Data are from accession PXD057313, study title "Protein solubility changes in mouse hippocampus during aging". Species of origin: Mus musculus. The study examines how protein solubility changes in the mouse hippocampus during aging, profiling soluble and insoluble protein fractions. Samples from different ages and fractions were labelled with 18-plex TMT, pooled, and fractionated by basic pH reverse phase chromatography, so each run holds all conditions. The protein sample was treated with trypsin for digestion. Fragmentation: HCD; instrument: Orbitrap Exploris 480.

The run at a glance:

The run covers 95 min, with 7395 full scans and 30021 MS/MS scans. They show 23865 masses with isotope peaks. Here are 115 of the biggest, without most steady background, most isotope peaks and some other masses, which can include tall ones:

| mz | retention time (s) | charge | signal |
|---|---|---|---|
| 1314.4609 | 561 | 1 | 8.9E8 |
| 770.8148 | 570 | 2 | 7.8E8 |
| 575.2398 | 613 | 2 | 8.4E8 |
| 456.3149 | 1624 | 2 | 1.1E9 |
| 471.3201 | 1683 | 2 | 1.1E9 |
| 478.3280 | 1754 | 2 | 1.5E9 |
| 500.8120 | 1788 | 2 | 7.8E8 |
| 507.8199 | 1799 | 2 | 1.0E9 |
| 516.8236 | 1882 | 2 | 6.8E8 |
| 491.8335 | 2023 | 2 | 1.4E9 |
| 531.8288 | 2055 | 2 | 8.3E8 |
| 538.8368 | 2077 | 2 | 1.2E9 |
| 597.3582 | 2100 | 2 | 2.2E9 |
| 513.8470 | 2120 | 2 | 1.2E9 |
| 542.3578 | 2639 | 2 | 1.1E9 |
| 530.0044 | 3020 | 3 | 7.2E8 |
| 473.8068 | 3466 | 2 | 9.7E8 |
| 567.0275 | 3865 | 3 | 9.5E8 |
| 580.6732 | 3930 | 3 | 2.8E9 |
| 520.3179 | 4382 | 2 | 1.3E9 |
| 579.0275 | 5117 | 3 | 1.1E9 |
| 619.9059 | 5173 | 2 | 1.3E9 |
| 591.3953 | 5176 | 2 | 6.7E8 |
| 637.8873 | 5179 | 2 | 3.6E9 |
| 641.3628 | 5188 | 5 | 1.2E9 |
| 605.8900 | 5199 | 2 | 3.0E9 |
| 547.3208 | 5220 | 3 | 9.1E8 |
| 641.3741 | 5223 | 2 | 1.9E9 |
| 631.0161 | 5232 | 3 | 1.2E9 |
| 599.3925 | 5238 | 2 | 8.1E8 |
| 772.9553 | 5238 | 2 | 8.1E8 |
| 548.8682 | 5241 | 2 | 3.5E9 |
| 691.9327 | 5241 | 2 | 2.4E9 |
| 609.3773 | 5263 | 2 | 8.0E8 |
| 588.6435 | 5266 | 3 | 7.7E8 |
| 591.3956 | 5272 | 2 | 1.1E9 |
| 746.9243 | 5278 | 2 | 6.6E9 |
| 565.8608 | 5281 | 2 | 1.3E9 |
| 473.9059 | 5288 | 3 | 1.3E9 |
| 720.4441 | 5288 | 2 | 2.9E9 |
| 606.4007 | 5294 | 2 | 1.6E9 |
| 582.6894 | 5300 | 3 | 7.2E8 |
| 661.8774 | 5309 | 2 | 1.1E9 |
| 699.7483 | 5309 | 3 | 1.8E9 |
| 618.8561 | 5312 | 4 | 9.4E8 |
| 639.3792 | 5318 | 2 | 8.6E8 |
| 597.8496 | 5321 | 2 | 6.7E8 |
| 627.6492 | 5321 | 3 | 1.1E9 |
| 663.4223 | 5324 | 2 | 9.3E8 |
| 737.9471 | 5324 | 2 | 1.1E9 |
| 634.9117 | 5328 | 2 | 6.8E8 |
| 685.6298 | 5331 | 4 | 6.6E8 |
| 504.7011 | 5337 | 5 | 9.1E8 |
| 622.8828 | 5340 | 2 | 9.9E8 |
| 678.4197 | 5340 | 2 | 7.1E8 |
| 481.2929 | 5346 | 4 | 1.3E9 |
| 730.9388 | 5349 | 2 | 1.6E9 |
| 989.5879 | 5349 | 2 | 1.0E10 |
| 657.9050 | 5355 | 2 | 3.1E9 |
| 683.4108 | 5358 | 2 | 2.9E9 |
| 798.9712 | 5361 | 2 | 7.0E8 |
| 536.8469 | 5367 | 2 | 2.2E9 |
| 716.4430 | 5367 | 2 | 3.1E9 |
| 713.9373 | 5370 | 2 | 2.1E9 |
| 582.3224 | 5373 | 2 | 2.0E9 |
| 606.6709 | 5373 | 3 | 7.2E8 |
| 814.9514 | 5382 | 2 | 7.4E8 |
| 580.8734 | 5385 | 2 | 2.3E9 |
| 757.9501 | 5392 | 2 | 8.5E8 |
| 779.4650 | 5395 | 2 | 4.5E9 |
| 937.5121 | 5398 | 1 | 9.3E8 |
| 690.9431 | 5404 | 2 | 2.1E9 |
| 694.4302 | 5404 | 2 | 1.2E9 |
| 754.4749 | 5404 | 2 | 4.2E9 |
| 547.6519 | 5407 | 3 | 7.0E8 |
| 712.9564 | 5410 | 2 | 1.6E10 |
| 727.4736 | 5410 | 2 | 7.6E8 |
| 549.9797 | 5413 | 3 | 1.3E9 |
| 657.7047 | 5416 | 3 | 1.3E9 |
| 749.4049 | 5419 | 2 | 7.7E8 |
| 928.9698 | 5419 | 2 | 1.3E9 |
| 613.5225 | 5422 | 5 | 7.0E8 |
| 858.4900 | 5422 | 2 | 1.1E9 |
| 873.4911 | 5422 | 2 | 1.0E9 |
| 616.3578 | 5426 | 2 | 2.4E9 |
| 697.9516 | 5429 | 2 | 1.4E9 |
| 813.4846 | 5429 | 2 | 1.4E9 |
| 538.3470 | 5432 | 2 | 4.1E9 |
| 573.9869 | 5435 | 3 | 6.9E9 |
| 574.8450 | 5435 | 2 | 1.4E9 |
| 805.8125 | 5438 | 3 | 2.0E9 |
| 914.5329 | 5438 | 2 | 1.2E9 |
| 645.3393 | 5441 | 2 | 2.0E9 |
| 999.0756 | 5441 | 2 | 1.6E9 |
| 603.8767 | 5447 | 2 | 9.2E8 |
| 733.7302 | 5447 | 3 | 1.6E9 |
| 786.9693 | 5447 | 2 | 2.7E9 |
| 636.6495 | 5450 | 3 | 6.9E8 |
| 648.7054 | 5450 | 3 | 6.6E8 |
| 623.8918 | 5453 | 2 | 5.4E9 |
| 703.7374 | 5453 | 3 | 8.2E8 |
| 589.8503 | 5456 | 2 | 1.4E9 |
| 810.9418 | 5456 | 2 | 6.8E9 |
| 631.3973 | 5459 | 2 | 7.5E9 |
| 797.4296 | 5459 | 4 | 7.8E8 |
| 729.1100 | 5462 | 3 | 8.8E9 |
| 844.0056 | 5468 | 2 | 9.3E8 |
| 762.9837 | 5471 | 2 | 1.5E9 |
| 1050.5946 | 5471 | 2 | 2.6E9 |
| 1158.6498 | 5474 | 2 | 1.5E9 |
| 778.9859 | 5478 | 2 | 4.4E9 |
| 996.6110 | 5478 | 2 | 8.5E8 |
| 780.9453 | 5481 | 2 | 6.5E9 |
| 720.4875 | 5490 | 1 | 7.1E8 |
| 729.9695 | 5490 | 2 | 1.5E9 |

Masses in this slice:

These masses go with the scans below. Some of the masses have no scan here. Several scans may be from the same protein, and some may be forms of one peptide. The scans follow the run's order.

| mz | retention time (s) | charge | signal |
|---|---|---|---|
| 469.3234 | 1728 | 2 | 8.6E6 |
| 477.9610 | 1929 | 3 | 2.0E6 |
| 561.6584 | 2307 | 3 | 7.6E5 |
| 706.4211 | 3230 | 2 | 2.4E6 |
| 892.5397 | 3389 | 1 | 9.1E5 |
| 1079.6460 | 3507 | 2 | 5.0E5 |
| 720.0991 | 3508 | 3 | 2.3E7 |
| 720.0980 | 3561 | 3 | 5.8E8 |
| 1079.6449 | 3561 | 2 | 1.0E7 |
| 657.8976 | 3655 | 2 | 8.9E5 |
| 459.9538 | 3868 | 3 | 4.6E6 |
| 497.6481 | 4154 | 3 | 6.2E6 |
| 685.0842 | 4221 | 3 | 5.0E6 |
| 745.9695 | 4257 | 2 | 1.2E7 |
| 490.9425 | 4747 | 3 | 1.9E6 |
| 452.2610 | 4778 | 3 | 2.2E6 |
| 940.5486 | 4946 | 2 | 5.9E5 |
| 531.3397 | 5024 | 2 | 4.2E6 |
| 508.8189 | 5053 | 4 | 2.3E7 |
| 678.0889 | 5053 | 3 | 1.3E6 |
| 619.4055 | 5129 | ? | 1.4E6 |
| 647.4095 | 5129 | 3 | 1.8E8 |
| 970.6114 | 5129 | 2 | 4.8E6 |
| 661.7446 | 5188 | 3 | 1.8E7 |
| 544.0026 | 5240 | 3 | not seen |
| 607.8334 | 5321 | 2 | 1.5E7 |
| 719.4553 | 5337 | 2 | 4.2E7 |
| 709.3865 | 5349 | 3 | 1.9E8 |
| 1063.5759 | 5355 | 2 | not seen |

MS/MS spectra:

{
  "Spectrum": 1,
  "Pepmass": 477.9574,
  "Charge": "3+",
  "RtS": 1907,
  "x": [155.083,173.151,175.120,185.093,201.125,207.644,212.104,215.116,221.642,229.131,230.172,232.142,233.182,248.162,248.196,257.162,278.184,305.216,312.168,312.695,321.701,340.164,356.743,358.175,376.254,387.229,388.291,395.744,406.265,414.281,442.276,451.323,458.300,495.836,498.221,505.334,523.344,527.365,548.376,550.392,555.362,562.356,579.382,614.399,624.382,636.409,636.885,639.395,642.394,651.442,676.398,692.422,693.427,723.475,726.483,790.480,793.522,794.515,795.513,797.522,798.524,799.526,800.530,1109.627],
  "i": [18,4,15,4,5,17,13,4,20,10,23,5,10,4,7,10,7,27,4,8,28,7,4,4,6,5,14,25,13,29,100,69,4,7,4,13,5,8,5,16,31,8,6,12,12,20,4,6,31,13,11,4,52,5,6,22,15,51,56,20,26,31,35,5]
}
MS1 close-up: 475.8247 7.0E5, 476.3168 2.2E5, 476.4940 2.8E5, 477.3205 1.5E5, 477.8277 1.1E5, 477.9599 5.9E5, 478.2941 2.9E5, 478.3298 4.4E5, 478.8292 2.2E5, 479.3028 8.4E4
Likeliest peptide: [+304.2071]-HLSPGGQK[+304.2071]
Estimated confidence: 0.90
Source protein: Membrane-bound acylglycerophosphatidylinositol O-acyltransferase MBOAT7 (Mboat7, Q8CHK3)
Matched peaks:
442.276	b1
451.323	y1
693.427	y4
642.394	b3
555.362	b2
414.281	a1
321.701	b3(2+)
305.216	cleaved tag
395.744	y5(2+)
790.480	y5
636.409	y3
221.642	b1(2+)
155.083	int. PG
212.104	int. PGG
624.382	b3-H2O
614.399	a3
676.398	y4-NH3
312.695	b3-H2O(2+)
562.356	y2-NH3
527.365	a2
278.184	b2(2+)
340.164	int. PGGQ
579.382	y2
387.229	y5-NH3(2+)
201.125	int. LS
185.093	int. SP

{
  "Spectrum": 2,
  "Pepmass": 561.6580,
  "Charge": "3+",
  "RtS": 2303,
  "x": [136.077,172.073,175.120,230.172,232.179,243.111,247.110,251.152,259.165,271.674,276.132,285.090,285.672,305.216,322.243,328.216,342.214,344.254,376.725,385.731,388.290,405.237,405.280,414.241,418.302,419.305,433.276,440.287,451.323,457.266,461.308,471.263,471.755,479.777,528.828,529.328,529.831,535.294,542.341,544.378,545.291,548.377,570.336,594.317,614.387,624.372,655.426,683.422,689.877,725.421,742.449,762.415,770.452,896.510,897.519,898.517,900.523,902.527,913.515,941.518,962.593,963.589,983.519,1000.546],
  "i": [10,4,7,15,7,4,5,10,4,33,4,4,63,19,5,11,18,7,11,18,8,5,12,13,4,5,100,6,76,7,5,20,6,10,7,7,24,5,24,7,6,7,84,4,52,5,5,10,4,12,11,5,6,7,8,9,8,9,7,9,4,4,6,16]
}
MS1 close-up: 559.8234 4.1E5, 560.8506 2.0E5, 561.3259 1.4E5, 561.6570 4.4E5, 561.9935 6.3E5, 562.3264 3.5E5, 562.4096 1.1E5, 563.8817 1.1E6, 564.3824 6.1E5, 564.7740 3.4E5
Likeliest peptide: [+304.2071]-QHLSGNQYK[+304.2071]
Estimated confidence: 0.99
Source protein: Coiled-coil domain-containing protein 85A (Ccdc85a, Q5SP85)
Matched peaks:
433.276	b1
570.336	b2
451.323	y1
285.672	b2(2+)
614.387	y2
542.341	a2
471.263	b6(2+)
305.216	cleaved tag
385.731	b4(2+)
342.214	b3(2+)
1000.546	y6
414.241	b5(2+)
405.280	a1
725.421	y3-NH3
376.725	b4-H2O(2+)
742.449	y3
136.077	imm Y
251.152	int. HL
683.422	b3
941.518	b6
913.515	y5
983.519	y6-NH3
770.452	b4
405.237	b5-H2O(2+)
655.426	a3
535.294	b7(2+)
243.111	int. NQ
172.073	int. GN

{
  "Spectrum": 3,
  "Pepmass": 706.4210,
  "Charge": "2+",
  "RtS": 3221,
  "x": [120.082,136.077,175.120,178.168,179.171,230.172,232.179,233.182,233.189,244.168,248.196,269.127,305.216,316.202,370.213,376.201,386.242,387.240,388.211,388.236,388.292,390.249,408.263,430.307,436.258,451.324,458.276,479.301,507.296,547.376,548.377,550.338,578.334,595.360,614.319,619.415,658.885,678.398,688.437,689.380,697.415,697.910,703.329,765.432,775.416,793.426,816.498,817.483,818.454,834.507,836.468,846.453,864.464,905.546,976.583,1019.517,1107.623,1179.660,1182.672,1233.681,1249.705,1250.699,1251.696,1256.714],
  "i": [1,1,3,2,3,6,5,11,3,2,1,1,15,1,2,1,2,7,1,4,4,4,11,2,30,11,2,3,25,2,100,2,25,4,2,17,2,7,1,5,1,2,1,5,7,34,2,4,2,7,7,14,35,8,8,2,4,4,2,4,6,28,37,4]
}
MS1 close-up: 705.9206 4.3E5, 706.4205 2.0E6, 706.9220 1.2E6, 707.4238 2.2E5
Likeliest peptide: [+304.2071]-MAAQSAPK[+304.2071]
Estimated confidence: 0.99
Source protein: Chromatin target of PRMT1 protein (Chtop, Q9CY57)
Matched peaks:
548.377	y2
864.464	b6
793.426	b5
436.258	b1
578.334	b3
507.296	b2
619.415	y3
305.216	cleaved tag
846.453	b6-H2O
451.324	y1
408.263	a1
976.583	y7
905.546	y6
836.468	a6
834.507	y5
775.416	b5-H2O
765.432	a5
817.483	y5-NH3
479.301	a2
550.338	a3
816.498	y5-H2O
697.910	parent-NH3(2+)
697.415	parent-H2O(2+)
688.437	y4-H2O

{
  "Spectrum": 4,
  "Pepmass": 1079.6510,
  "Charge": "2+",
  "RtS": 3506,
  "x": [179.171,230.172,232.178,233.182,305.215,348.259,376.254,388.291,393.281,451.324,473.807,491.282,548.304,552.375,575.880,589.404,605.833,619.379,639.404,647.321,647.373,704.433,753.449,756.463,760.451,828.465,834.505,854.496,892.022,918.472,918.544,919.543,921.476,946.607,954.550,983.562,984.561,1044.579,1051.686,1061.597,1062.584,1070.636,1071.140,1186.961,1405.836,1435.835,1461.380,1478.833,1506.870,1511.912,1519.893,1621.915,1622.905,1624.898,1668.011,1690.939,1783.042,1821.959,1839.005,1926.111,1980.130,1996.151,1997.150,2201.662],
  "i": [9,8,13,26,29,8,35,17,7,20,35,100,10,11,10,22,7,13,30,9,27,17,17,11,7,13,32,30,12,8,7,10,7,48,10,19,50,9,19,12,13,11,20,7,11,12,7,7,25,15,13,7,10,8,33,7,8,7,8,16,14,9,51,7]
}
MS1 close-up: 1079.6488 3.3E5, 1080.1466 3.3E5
Likeliest peptide: [+304.2071]-ADGVK[+304.2071]PQTNSTK[+304.2071]
Estimated confidence: 0.90
Source protein: Calcium/calmodulin-dependent protein kinase type II subunit beta (Camk2b, P28652)
Matched peaks:
491.282	b2
376.254	b1
1668.011	y10
834.505	y10(2+)
854.496	y5
639.404	y3
305.215	cleaved tag
647.373	b4
589.404	int. GVK[+304.2071]
451.324	y1
1071.140	parent-NH3(2+)
753.449	y4
704.433	int. DGVK[+304.2071]
1511.912	y8
1062.584	y7-NH3
1519.893	b9
619.379	a4
892.022	y11(2+)
1061.597	y7-H2O
1405.836	b8
552.375	y2
1070.636	parent-H2O(2+)
756.463	y8(2+)
548.304	b3
1783.042	y11
348.259	a1
760.451	b9(2+)
1690.939	b11-NH3

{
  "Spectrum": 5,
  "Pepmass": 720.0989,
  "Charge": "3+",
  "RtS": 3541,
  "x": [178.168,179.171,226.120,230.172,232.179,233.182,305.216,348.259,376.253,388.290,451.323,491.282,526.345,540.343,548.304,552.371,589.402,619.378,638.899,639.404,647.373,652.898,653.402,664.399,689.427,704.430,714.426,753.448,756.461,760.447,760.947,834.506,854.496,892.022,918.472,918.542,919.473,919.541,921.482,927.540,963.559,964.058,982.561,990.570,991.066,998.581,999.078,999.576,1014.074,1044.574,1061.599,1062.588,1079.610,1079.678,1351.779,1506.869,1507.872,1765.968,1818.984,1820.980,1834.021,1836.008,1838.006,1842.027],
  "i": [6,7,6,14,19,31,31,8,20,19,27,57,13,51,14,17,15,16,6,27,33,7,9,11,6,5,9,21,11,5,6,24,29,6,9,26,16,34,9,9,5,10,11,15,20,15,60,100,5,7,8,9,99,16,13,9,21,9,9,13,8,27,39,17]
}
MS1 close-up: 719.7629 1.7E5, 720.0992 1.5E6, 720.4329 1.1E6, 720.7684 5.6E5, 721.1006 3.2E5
Same neutral mass as scan 4, in a different charge state. Recurring here: that scan's y1, y2, y3, y4, y5, y8(2+), y10(2+) and y11(2+).
Likeliest peptide: [+304.2071]-ADGVK[+304.2071]PQTNSTK[+304.2071]
Estimated confidence: 0.99
Source protein: Calcium/calmodulin-dependent protein kinase type II subunit beta (Camk2b, P28652)
Matched peaks:
1079.610	y7
491.282	b2
540.343	b5(2+)
647.373	b4
305.216	cleaved tag
854.496	y5
639.404	y3
451.323	y1
834.506	y10(2+)
753.448	y4
376.253	b1
552.371	y2
619.378	a4
1079.678	b5
589.402	int. GVK[+304.2071]
548.304	b3
756.461	y8(2+)
982.561	y6
1062.588	y7-NH3
714.426	parent-NH3(3+)
653.402	b7(2+)+i
1061.599	y7-H2O
348.259	a1
652.898	b7(2+)
760.947	b9(2+)+i
892.022	y11(2+)
226.120	int. PQ
704.430	int. DGVK[+304.2071]
760.447	b9(2+)

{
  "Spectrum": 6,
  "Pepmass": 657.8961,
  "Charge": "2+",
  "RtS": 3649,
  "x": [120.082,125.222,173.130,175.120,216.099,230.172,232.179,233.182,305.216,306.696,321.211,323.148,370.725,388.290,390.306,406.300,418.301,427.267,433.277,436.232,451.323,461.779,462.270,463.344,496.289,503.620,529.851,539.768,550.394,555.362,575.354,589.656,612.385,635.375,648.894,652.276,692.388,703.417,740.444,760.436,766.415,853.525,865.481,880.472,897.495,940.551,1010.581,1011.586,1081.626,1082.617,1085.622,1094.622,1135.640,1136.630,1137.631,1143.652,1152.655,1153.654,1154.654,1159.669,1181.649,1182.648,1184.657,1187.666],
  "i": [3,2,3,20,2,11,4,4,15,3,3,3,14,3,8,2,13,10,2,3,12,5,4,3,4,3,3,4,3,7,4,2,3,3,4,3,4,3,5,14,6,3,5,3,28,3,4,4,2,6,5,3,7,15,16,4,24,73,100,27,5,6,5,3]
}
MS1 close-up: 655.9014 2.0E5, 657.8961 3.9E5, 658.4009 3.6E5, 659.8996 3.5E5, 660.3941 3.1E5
Likeliest peptide: [+304.2071]-LHGQLSSLR
Estimated confidence: 0.99
Source protein: Arf-GAP with GTPase, ANK repeat and PH domain-containing protein 2 (Agap2, Q3UHD9)
Matched peaks:
897.495	y8
175.120	y1
305.216	cleaved tag
760.436	y7
370.725	b4(2+)
418.301	b1
427.267	b5(2+)
390.306	a1
555.362	b2
461.779	b6-H2O(2+)
740.444	b4
575.354	y5
462.270	y4
648.894	parent-H2O(2+)
853.525	b5
880.472	y8-NH3
436.232	int. HGQL
703.417	y6
612.385	b3
323.148	int. HGQ
940.551	b6

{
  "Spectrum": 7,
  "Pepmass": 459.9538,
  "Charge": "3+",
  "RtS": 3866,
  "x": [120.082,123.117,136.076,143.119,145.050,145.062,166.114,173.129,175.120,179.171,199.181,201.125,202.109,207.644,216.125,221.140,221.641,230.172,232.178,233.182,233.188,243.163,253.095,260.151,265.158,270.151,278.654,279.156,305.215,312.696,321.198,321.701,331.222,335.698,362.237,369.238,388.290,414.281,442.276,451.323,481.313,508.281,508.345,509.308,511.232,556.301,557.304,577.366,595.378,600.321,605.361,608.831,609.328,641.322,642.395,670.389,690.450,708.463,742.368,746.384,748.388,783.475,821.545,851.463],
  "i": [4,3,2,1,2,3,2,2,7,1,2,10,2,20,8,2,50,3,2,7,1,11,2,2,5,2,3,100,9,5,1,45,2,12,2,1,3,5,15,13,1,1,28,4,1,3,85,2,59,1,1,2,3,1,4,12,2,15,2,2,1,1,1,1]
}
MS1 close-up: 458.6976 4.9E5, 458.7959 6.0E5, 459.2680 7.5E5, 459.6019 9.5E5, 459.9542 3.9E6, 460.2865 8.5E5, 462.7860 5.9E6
Likeliest peptide: [+304.2071]-HDILSGK[+304.2071]
Estimated confidence: 0.99
Source protein: Band 4.1-like protein 4B (Epb41l4b, Q9JMC8)
Matched peaks:
279.156	b2(2+)
557.304	b2
595.378	y3
221.641	b1(2+)
508.345	y2
442.276	b1
708.463	y4
451.323	y1
335.698	b3(2+)
670.389	b3
201.125	int. LS
305.215	cleaved tag
414.281	a1
642.395	a3
145.062	int. SG
173.129	int. LS-CO
270.151	b2-H2O(2+)
577.366	y3-H2O
690.450	y4-H2O
783.475	b4
821.545	y5

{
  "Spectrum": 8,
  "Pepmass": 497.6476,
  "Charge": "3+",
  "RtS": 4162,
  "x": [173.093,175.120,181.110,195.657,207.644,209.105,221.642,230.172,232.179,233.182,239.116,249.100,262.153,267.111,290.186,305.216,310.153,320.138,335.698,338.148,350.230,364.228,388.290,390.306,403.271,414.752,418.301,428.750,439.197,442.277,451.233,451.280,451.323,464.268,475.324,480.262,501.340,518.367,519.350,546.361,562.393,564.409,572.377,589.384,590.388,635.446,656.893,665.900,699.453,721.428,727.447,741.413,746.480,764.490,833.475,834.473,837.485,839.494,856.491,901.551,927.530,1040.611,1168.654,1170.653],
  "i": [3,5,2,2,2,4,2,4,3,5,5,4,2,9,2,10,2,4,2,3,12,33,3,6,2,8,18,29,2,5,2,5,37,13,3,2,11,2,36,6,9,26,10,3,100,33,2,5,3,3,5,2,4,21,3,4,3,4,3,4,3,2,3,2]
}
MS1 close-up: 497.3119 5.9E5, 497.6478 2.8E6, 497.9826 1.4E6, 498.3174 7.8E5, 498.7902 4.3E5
Likeliest peptide: [+304.2071]-ITAHEALK[+304.2071]
Estimated confidence: 0.99
Source protein: Calcium/calmodulin-dependent protein kinase type II subunit beta (Camk2b, P28652)
Matched peaks:
590.388	b3
451.323	y1
519.350	b2
635.446	y3
364.228	b4(2+)
428.750	b5(2+)
564.409	y2
764.490	y4
418.301	b1
464.268	b6(2+)
501.340	b2-H2O
572.377	b3-H2O
305.216	cleaved tag
562.393	a3
267.111	int. HE
390.306	a1
727.447	b4
239.116	int. HE-CO
451.280	y5(2+)
442.277	y5-H2O(2+)
320.138	int. AHE-H2O
249.100	int. HE-H2O
209.105	int. AH
901.551	y5
746.480	y4-H2O
338.148	int. AHE
927.530	b6
699.453	a4
856.491	b5
173.093	int. TA
181.110	int. AH-CO
451.233	int. HEAL
1040.611	b7
310.153	int. TAH
439.197	int. TAHE

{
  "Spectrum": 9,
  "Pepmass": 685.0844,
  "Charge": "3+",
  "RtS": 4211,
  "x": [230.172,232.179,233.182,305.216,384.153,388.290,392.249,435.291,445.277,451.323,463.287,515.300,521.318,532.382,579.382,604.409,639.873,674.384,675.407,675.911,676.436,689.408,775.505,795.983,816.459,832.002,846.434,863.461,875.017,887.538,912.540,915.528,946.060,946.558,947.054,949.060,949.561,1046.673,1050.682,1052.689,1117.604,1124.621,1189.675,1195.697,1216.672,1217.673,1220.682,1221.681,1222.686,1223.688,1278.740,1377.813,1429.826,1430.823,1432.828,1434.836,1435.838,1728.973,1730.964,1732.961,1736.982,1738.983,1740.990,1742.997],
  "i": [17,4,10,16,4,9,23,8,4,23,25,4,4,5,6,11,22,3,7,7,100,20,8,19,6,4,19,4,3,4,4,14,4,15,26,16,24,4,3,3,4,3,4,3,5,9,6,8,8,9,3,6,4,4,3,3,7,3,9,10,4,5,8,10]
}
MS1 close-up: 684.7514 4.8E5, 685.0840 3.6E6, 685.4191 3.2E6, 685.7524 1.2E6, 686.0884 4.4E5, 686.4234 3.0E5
Likeliest peptide: [+304.2071]-SPWK[+304.2071]NGVPQK[+304.2071]
Estimated confidence: 0.85
Source protein: RIKEN cDNA 2900026A02 gene (2900026A02Rik, A0A1B0GR85)
Matched peaks:
676.436	y3
451.323	y1
392.249	b1
639.873	b6(2+)
689.408	b7(2+)
305.216	cleaved tag
946.558	y6
775.505	y4
579.382	y2
1377.813	b7
1278.740	b6

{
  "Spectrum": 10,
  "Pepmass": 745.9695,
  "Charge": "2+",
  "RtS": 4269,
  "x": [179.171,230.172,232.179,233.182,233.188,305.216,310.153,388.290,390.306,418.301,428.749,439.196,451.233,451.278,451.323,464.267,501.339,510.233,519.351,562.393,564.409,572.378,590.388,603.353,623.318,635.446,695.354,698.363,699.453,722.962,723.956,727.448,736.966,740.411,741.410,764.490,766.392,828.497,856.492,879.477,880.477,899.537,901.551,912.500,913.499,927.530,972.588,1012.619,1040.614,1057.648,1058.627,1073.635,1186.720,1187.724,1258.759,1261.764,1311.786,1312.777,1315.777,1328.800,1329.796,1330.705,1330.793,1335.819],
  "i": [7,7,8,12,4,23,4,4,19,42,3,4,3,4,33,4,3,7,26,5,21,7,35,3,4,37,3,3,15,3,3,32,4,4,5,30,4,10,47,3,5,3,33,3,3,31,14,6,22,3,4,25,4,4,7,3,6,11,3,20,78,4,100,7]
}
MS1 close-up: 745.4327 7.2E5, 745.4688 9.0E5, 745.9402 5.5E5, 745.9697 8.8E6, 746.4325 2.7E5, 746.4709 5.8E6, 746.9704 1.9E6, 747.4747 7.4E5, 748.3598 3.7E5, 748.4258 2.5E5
Same neutral mass as scan 8, at another charge, but 2 min later. Shared peaks include that scan's b6(2+), b7, y1, y2, y3, y4, y5 and y5(2+).
Likeliest peptide: [+304.2071]-ITAHEALK[+304.2071]
Estimated confidence: 0.99
Source protein: Calcium/calmodulin-dependent protein kinase type II subunit beta (Camk2b, P28652)
Matched peaks:
856.492	b5
418.301	b1
635.446	y3
590.388	b3
901.551	y5
451.323	y1
727.448	b4
927.530	b6
764.490	y4
519.351	b2
1073.635	y7
305.216	cleaved tag
1040.614	b7
564.409	y2
390.306	a1
699.453	a4
972.588	y6
828.497	a5
572.378	b3-H2O
1012.619	a7
562.393	a3
439.196	int. TAHE
464.267	b6(2+)
451.278	y5(2+)
310.153	int. TAH
736.966	parent-H2O(2+)
451.233	int. HEAL
899.537	a6
428.749	b5(2+)
501.339	b2-H2O

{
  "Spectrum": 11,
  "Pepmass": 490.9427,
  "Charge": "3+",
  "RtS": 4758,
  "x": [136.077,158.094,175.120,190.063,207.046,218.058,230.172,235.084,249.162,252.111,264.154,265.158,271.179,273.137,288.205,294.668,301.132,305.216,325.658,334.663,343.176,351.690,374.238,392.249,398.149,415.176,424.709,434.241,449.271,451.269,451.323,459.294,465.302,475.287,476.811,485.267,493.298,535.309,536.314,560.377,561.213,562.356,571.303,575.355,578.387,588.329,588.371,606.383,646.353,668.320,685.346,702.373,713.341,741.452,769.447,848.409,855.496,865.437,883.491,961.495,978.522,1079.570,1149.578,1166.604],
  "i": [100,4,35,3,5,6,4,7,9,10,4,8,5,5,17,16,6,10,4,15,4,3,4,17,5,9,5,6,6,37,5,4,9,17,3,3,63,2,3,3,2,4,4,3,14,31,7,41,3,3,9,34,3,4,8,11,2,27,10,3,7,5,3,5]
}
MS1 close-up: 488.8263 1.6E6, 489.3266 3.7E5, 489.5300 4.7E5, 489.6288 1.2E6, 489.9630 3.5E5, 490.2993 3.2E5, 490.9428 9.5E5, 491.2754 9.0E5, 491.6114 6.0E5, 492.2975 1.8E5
Likeliest peptide: [+304.2071]-STLYNHYLR
Estimated confidence: 0.99
Source protein: Transcription factor RFX3 (Rfx3, P48381)
Matched peaks:
136.077	imm Y
493.298	b2
606.383	b3
451.269	y3
175.120	y1
702.373	y5
588.329	y4
865.437	y6
392.249	b1
475.287	b2-H2O
288.205	y2
294.668	y4(2+)
578.387	a3
848.409	y6-NH3
305.216	cleaved tag
883.491	b5
252.111	int. NH
685.346	y5-NH3
465.302	a2
415.176	int. YNH
769.447	b4
588.371	b3-H2O
978.522	y7
301.132	int. HY
434.241	y3-NH3
424.709	y6-NH3(2+)
1079.570	y8
271.179	y2-NH3
273.137	int. HY-CO
741.452	a4
158.094	y1-NH3
571.303	y4-NH3
343.176	y5-NH3(2+)
961.495	y7-NH3
351.690	y5(2+)
485.267	parent-NH3(3+)
855.496	a5

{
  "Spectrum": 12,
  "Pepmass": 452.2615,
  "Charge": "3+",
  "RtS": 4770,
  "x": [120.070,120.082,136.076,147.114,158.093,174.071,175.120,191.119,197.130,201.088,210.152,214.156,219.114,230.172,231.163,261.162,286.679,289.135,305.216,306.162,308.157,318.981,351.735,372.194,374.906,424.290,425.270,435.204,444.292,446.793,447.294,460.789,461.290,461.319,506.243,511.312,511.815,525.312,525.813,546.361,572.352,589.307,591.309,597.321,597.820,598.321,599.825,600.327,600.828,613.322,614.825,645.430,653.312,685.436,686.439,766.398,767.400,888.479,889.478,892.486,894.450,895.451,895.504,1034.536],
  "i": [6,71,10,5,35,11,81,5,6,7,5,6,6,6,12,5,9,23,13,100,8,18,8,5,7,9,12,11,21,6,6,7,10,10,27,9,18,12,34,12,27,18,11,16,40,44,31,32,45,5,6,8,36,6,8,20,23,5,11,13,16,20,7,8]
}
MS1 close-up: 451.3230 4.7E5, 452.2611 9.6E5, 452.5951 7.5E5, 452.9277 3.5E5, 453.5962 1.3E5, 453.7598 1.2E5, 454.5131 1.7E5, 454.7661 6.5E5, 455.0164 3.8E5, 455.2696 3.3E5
Likeliest peptide: [+304.2071]-RQLFAEMR
Estimated confidence: 0.99
Source protein: Dystrobrevin alpha (Dtna, Q9D2N4)
Matched peaks:
306.162	y2
175.120	y1
120.082	imm F
653.312	y5
158.093	y1-NH3
572.352	b2-NH3
506.243	y4
289.135	y2-NH3
766.398	y6
894.450	y7
305.216	cleaved tag
231.163	b1(2+)
525.312	b6(2+)
425.270	b4(2+)
435.204	y3
461.319	b1
286.679	b2-NH3(2+)
351.735	b3(2+)
460.789	b5(2+)
201.088	int. AE
685.436	b3-NH3
219.114	int. FA
261.162	int. LF
191.119	int. FA-CO

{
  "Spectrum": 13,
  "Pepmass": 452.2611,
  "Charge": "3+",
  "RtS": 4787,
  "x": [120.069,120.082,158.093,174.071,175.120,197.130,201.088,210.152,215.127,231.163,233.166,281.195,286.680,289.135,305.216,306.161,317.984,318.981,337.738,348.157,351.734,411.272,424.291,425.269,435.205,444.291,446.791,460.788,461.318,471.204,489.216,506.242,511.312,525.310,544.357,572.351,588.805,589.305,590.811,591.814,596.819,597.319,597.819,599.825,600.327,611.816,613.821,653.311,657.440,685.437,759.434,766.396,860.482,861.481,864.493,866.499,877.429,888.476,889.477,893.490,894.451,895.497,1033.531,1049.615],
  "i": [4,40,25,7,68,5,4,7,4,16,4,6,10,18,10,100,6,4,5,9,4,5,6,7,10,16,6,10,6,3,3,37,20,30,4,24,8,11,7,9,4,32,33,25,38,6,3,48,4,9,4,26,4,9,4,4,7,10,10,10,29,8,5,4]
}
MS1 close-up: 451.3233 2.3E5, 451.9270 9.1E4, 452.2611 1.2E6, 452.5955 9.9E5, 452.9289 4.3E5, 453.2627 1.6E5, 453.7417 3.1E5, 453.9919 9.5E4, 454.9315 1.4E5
Same precursor as scan 12 and at about the same time. Shared peaks include that scan's b6(2+), y1, y2, y3, y4, y5, y6 and y7.
Likeliest peptide: [+304.2071]-RQLFAEMR
Estimated confidence: 0.99
Source protein: Dystrobrevin alpha (Dtna, Q9D2N4)
Matched peaks:
306.161	y2
175.120	y1
653.311	y5
120.082	imm F
506.242	y4
525.310	b6(2+)
894.451	y7
766.396	y6
158.093	y1-NH3
572.351	b2-NH3
289.135	y2-NH3
231.163	b1(2+)
460.788	b5(2+)
305.216	cleaved tag
286.680	b2-NH3(2+)
435.205	y3
685.437	b3-NH3
348.157	int. FAE
877.429	y7-NH3
425.269	b4(2+)
461.318	b1
201.088	int. AE
1049.615	b6
351.734	b3(2+)
489.216	y4-NH3

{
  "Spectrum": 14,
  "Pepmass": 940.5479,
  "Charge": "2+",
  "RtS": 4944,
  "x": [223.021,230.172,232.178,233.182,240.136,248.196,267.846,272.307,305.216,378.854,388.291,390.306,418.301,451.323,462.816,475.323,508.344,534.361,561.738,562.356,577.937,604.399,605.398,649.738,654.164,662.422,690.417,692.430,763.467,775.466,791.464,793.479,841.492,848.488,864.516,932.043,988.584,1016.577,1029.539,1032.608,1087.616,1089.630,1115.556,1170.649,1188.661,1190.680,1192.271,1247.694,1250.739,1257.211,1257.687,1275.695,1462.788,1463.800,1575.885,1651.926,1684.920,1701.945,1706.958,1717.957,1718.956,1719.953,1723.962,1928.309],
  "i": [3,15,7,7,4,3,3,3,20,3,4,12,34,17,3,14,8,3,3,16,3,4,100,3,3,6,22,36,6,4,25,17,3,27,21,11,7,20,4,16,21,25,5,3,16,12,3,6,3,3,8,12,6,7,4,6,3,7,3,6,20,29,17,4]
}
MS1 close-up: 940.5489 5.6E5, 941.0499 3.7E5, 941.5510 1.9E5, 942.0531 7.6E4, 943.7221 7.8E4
Likeliest peptide: [+304.2071]-LGSQTGPAATSPGK[+304.2071]
Estimated confidence: 0.99
Source protein: Rho GTPase-activating protein 22 (Arhgap22, Q8BL80)
Matched peaks:
605.398	y3
692.430	y4
418.301	b1
848.488	b6
1089.630	y9
791.464	b5
690.417	b4
864.516	y6
1087.616	b9
305.216	cleaved tag
1016.577	b8
793.479	y5
451.323	y1
562.356	b3
1188.661	b10
1032.608	y8
475.323	b2
390.306	a1
1190.680	y10
1275.695	b11
508.344	y2
1257.687	b11-H2O
1463.800	y13+i
988.584	a8
1462.788	y13
763.467	a5
662.422	a4
1247.694	a11
240.136	int. PAA
775.466	y5-H2O
1170.649	b10-H2O
534.361	a3

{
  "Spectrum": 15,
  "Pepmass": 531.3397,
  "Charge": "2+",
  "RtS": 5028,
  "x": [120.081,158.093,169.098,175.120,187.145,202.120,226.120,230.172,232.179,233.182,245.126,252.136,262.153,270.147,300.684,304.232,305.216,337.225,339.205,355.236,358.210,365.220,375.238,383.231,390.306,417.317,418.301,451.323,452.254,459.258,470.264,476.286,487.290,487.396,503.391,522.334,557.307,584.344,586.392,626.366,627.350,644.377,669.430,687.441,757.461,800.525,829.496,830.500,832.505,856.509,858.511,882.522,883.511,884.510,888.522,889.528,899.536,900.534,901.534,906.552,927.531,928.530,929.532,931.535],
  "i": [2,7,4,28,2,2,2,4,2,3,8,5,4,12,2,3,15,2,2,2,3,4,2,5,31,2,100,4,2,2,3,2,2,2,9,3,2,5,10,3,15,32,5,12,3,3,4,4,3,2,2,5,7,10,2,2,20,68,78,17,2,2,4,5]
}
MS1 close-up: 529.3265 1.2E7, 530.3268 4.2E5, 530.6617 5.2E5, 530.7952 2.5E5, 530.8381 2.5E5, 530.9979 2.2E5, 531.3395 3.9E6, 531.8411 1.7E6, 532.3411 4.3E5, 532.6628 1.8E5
Likeliest peptide: [+304.2071]-LPATLSR
Estimated confidence: 0.99
Source protein: Chromodomain helicase DNA binding protein 3 (Chd3, B1AR17)
Matched peaks:
418.301	b1
644.377	y6
390.306	a1
175.120	y1
627.350	y6-NH3
305.216	cleaved tag
687.441	b4
270.147	int. PAT
586.392	b3
245.126	y2-NH3
158.093	y1-NH3
383.231	int. PATL
669.430	b4-H2O
252.136	int. PAT-H2O
169.098	int. PA
262.153	y2
800.525	b5
358.210	y3-NH3
626.366	y6-H2O
470.264	int. PATLS
522.334	parent-H2O(2+)
375.238	y3
476.286	y4
459.258	y4-NH3

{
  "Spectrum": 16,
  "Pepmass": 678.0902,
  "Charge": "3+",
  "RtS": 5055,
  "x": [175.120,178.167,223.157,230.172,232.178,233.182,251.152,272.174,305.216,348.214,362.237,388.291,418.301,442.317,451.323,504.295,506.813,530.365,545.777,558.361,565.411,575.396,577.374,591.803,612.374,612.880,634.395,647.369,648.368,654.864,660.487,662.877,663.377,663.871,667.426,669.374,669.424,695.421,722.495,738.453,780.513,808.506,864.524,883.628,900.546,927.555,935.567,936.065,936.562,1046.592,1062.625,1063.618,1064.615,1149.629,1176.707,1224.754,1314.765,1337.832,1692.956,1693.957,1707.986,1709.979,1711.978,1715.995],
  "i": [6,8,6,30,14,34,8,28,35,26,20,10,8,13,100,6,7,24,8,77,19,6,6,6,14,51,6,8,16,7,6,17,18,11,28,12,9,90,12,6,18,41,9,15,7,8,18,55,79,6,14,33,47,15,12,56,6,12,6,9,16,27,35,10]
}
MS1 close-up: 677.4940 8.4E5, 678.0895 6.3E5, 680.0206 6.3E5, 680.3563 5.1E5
Likeliest peptide: [+304.2071]-GPVHLPEDK[+304.2071]K[+304.2071]
Estimated confidence: 0.99
Source protein: Pleckstrin homology domain containing, family A member 5 (Plekha5, E9Q6H8)
Matched peaks:
451.323	y1
695.421	b4
558.361	b3
1224.754	y5
612.880	y5(2+)
808.506	b5
305.216	cleaved tag
667.426	a4
348.214	b4(2+)
530.365	a3
362.237	b1
780.513	a5
1149.629	b8
883.628	y2
442.317	y2(2+)
1337.832	y6
669.424	y6(2+)
251.152	int. HL
223.157	int. HL-CO

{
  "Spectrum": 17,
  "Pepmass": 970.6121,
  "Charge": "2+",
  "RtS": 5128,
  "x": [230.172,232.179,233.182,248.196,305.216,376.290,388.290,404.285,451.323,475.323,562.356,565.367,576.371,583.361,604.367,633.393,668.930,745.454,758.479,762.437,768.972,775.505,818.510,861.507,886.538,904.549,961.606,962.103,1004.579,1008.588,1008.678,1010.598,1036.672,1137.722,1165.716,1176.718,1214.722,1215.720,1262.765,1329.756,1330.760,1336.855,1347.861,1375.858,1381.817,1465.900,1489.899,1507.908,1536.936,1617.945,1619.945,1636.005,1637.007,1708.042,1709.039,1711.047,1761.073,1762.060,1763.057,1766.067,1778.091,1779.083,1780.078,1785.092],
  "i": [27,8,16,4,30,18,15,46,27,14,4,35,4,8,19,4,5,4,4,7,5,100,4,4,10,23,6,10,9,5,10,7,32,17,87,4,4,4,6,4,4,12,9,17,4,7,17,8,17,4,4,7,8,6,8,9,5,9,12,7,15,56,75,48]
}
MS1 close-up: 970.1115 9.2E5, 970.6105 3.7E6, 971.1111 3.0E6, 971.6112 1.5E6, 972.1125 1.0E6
Likeliest peptide: [+304.2071]-VAEK[+304.2071]EPINK[+304.2071]
Estimated confidence: 0.99
Source protein: Active breakpoint cluster region-related protein (Abr, Q5SSL4)
Matched peaks:
775.505	y4
1165.716	b5
404.285	b1
565.367	y2
1036.672	b4
305.216	cleaved tag
451.323	y1
904.549	y5
604.367	b3
376.290	a1
1536.936	y8
1137.722	a5
1375.858	b7
1489.899	b8
475.323	b2
1336.855	y6
1008.678	a4
886.538	y5-H2O
962.103	parent-NH3(2+)
1347.861	a7
583.361	b5(2+)
1465.900	y7
762.437	int. AEK[+304.2071]E
1262.765	b6
961.606	parent-H2O(2+)
768.972	y8(2+)
668.930	y6(2+)
562.356	int. EK[+304.2071]
576.371	a3
745.454	b8(2+)
633.393	int. AEK[+304.2071]
758.479	y4-NH3

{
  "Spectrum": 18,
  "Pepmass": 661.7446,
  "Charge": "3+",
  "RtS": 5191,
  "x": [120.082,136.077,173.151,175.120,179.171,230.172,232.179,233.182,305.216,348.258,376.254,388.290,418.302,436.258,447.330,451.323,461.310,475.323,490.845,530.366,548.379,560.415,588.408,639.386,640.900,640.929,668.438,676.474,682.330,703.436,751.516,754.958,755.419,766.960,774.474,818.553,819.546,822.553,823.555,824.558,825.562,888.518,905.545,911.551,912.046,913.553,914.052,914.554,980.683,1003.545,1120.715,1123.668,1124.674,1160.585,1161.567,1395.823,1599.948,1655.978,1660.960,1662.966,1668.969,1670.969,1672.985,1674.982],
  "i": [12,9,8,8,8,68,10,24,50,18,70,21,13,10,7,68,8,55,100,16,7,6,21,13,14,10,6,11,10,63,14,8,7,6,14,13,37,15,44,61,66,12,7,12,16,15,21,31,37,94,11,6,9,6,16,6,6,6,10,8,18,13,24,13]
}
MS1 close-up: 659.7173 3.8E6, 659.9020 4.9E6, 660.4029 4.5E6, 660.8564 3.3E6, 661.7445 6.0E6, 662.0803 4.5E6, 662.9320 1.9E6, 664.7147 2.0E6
Likeliest peptide: [+304.2071]-AVLDANDPK[+304.2071]K[+304.2071]
Estimated confidence: 0.99
Source protein: Sterol-4-alpha-carboxylate 3-dehydrogenase, decarboxylating (Nsdhl, Q9R1J0)
Matched peaks:
490.845	y3(2+)
1003.545	b7
376.254	b1
451.323	y1
703.436	b4
475.323	b2
305.216	cleaved tag
980.683	y3
588.408	b3
348.258	a1
530.366	int. PK[+304.2071]
774.474	b5
640.900	y6(2+)
888.518	b6
754.958	y8(2+)
447.330	a2
1395.823	y7
766.960	b9(2+)
560.415	a3

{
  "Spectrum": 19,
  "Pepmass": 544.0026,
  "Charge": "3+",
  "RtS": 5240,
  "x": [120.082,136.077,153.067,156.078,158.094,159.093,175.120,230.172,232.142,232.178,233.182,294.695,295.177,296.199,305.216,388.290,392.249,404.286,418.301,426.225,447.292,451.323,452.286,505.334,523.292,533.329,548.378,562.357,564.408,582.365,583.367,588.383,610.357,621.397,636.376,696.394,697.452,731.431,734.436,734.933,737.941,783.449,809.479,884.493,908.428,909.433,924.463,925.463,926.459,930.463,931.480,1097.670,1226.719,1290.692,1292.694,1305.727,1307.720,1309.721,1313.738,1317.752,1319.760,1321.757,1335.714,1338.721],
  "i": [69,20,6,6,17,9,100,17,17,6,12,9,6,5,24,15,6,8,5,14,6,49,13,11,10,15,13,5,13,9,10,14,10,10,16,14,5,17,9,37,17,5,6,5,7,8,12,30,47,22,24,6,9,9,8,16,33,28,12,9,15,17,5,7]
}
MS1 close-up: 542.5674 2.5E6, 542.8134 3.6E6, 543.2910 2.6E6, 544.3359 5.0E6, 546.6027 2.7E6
Likeliest peptide: [+304.2071]-VEYIK[+304.2071]VDR
Estimated confidence: 0.99
Source protein: Intermembrane lipid transfer protein VPS13C (Vps13c, Q8BX70)
Matched peaks:
175.120	y1
305.216	cleaved tag
136.077	imm Y
158.094	y1-NH3
533.329	b2
696.394	b3
505.334	a2
621.397	b5(2+)
1226.719	y7
404.286	b1
1097.670	y6
809.479	b4

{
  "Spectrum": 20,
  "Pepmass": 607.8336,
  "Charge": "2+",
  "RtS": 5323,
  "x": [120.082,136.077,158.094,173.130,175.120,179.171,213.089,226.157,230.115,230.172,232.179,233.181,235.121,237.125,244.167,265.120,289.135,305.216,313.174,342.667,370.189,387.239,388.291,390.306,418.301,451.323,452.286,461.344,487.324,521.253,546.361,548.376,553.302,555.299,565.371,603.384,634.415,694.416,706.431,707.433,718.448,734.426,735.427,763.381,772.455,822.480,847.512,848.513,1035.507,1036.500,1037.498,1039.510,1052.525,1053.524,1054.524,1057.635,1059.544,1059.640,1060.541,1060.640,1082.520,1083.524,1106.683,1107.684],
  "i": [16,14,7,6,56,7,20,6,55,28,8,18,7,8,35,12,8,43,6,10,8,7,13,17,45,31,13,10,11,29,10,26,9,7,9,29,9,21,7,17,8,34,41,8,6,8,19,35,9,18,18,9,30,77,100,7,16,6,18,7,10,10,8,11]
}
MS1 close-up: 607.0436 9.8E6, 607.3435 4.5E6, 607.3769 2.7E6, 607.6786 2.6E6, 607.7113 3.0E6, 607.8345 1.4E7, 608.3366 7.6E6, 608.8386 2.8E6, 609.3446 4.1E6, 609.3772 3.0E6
Likeliest peptide: [+304.2071]-FLEQSMR
Estimated confidence: 0.90
Source protein: Rho guanine nucleotide exchange factor 17 (Arhgef17, Q80U35)
Matched peaks:
175.120	y1
305.216	cleaved tag
521.253	y4
694.416	b3
120.082	imm F
452.286	b1
565.371	b2
822.480	b4
763.381	y6
289.135	y2-NH3
158.094	y1-NH3

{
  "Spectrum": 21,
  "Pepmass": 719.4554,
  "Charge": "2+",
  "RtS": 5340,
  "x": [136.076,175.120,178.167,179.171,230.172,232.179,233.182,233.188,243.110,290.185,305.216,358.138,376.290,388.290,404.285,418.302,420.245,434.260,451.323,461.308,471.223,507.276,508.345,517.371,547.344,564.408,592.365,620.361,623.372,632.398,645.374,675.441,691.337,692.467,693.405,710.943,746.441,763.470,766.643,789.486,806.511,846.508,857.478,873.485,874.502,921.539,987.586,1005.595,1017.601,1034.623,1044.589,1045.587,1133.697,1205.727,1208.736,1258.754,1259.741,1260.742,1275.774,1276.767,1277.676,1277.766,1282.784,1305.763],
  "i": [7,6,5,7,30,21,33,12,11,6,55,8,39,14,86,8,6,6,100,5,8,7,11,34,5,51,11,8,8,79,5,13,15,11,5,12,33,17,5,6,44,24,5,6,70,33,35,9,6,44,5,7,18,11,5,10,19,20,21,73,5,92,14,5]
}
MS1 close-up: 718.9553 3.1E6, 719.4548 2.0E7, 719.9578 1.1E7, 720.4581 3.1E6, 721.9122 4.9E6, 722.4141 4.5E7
Likeliest peptide: [+304.2071]-VLDNQIK[+304.2071]
Estimated confidence: 0.99
Source protein: Citron Rho-interacting kinase (Cit, P49025)
Matched peaks:
451.323	y1
404.285	b1
632.398	b3
874.502	b5
305.216	cleaved tag
564.408	y2
806.511	y4
1034.623	y6
376.290	a1
987.586	b6
517.371	b2
921.539	y5
746.441	b4
846.508	a5
675.441	y3-NH3
710.943	parent-NH3(2+)
692.467	y3
243.110	int. NQ
471.223	int. LDNQ
358.138	int. DNQ
789.486	y4-NH3
1017.601	y6-NH3
857.478	b5-NH3

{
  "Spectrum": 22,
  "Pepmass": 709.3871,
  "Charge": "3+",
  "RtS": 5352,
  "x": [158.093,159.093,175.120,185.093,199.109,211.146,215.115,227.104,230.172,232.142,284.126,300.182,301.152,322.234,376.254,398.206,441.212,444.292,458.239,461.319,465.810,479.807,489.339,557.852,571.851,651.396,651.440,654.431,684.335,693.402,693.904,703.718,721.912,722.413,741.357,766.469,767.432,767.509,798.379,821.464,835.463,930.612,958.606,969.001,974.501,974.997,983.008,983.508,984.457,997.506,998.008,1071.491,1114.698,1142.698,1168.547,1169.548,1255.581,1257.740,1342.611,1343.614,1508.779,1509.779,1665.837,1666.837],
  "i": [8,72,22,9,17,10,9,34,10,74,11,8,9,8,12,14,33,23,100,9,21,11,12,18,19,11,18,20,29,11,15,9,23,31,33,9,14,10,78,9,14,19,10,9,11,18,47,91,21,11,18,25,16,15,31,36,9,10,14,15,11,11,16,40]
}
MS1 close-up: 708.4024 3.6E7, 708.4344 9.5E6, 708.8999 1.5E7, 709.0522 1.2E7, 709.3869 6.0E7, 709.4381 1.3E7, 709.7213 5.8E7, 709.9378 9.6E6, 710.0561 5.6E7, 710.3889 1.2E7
Likeliest peptide: [+304.2071]-RPLLSSPSWGGPEPEGR
Estimated confidence: 0.99
Source protein: Arf-GAP with GTPase, ANK repeat and PH domain-containing protein 2 (Agap2, Q3UHD9)
Matched peaks:
458.239	y4
798.379	y8
232.142	y2
159.093	imm W
1169.548	y11+i
227.104	int. PE
741.357	y7
441.212	y4-NH3
722.413	b11(2+)+i
1168.547	y11
684.335	y6
1071.491	y10
721.912	b11(2+)
175.120	y1
984.457	y9
654.431	b3-NH3
571.851	b8(2+)
930.612	a6
199.109	int. PE-CO
1114.698	a8
1665.837	y16
1343.614	y13+i
693.904	b10(2+)+i
1142.698	b8
1342.611	y13
284.126	int. GPE
693.402	b10(2+)
479.807	b6(2+)
958.606	b6
211.146	int. PL
767.509	b4-NH3
461.319	b1
703.718	parent-NH3(3+)
215.115	y2-NH3
1255.581	y12
185.093	int. SP
158.093	y1-NH3

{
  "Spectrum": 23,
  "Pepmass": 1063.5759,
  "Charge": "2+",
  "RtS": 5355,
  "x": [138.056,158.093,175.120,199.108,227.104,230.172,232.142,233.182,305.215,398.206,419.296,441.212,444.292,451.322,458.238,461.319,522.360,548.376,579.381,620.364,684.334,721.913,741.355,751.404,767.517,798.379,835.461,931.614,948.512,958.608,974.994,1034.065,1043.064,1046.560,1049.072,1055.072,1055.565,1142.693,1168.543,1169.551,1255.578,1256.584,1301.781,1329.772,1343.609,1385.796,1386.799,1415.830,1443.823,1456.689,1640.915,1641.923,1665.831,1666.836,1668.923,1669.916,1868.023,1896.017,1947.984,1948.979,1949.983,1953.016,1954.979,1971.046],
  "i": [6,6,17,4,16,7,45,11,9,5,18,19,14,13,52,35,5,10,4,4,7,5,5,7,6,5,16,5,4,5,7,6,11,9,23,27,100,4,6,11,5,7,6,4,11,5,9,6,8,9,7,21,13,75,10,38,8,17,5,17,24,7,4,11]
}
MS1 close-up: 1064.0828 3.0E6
The same neutral mass as scan 22, at another charge and at about the same time. Shared peaks include scan 22's y2, y4, y6, y7, y8, y11, y12 and y16.
Likeliest peptide: [+304.2071]-RPLLSSPSWGGPEPEGR
Estimated confidence: 0.99
Source protein: Arf-GAP with GTPase, ANK repeat and PH domain-containing protein 2 (Agap2, Q3UHD9)
Matched peaks:
458.238	y4
232.142	y2
461.319	b1
1055.072	parent-NH3(2+)
441.212	y4-NH3
175.120	y1
1665.831	y16
1668.923	b13
305.215	cleaved tag
684.334	y6
1640.915	a13
1256.584	y12+i
1168.543	y11
158.093	y1-NH3
767.517	b4-NH3
741.355	y7
1255.578	y12
721.913	b11(2+)
798.379	y8
958.608	b6
1385.796	b10
1142.693	b8

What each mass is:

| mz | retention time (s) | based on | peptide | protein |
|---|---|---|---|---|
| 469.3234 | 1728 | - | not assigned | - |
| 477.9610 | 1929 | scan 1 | [+304.2071]-HLSPGGQK[+304.2071] | Mboat7 |
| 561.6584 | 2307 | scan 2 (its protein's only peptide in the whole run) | [+304.2071]-QHLSGNQYK[+304.2071] | Ccdc85a (rests on one peptide) |
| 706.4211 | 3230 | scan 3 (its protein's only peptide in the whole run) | [+304.2071]-MAAQSAPK[+304.2071] | Chtop (rests on one peptide) |
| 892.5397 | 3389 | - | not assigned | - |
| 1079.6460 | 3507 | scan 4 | [+304.2071]-ADGVK[+304.2071]PQTNSTK[+304.2071] | Camk2b |
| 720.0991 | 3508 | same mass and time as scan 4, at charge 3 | [+304.2071]-ADGVK[+304.2071]PQTNSTK[+304.2071] | Camk2b |
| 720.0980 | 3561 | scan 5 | [+304.2071]-ADGVK[+304.2071]PQTNSTK[+304.2071] | Camk2b |
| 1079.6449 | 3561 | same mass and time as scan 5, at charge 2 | [+304.2071]-ADGVK[+304.2071]PQTNSTK[+304.2071] | Camk2b |
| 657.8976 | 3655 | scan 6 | [+304.2071]-LHGQLSSLR | Agap2 |
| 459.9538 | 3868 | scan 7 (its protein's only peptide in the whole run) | [+304.2071]-HDILSGK[+304.2071] | Epb41l4b (rests on one peptide) |
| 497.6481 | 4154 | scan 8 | [+304.2071]-ITAHEALK[+304.2071] | Camk2b |
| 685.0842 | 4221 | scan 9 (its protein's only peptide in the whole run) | [+304.2071]-SPWK[+304.2071]NGVPQK[+304.2071] | RIKEN cDNA 2900026A02 gene (A0A1B0GR85) (rests on one peptide) |
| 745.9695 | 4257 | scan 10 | [+304.2071]-ITAHEALK[+304.2071] | Camk2b |
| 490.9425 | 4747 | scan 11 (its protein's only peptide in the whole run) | [+304.2071]-STLYNHYLR | Rfx3 (rests on one peptide) |
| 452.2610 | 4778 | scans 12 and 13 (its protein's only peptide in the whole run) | [+304.2071]-RQLFAEMR | Dtna (rests on one peptide) |
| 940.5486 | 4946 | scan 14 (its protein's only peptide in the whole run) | [+304.2071]-LGSQTGPAATSPGK[+304.2071] | Arhgap22 (rests on one peptide) |
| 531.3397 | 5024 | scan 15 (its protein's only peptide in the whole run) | [+304.2071]-LPATLSR | Chd3 (rests on one peptide) |
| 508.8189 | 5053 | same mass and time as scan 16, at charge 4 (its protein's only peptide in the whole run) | [+304.2071]-GPVHLPEDK[+304.2071]K[+304.2071] | Plekha5 (rests on one peptide) |
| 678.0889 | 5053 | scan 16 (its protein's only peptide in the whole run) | [+304.2071]-GPVHLPEDK[+304.2071]K[+304.2071] | Plekha5 (rests on one peptide) |
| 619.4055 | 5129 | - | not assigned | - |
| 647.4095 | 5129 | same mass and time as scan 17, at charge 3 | [+304.2071]-VAEK[+304.2071]EPINK[+304.2071] | Abr |
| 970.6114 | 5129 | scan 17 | [+304.2071]-VAEK[+304.2071]EPINK[+304.2071] | Abr |
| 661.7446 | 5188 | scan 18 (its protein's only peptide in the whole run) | [+304.2071]-AVLDANDPK[+304.2071]K[+304.2071] | Nsdhl (rests on one peptide) |
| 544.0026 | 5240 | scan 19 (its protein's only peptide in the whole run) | [+304.2071]-VEYIK[+304.2071]VDR | Vps13c (rests on one peptide) |
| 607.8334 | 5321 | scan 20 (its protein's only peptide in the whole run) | [+304.2071]-FLEQSMR | Arhgef17 (rests on one peptide) |
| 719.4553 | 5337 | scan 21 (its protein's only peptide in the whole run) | [+304.2071]-VLDNQIK[+304.2071] | Cit (rests on one peptide) |
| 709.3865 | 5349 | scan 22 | [+304.2071]-RPLLSSPSWGGPEPEGR | Agap2 |
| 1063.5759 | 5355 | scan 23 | [+304.2071]-RPLLSSPSWGGPEPEGR | Agap2 |

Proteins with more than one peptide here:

- Scans 4, 5, 8 and 10: 2 peptides of Calcium/calmodulin-dependent protein kinase type II subunit beta (Camk2b, P28652). These scans cover residues 261-268 and 349-360 of its 542 residues.
- Scans 6, 22 and 23: 2 peptides of Arf-GAP with GTPase, ANK repeat and PH domain-containing protein 2 (Agap2, Q3UHD9). These scans cover residues 142-158 and 487-495 of its 1186 residues.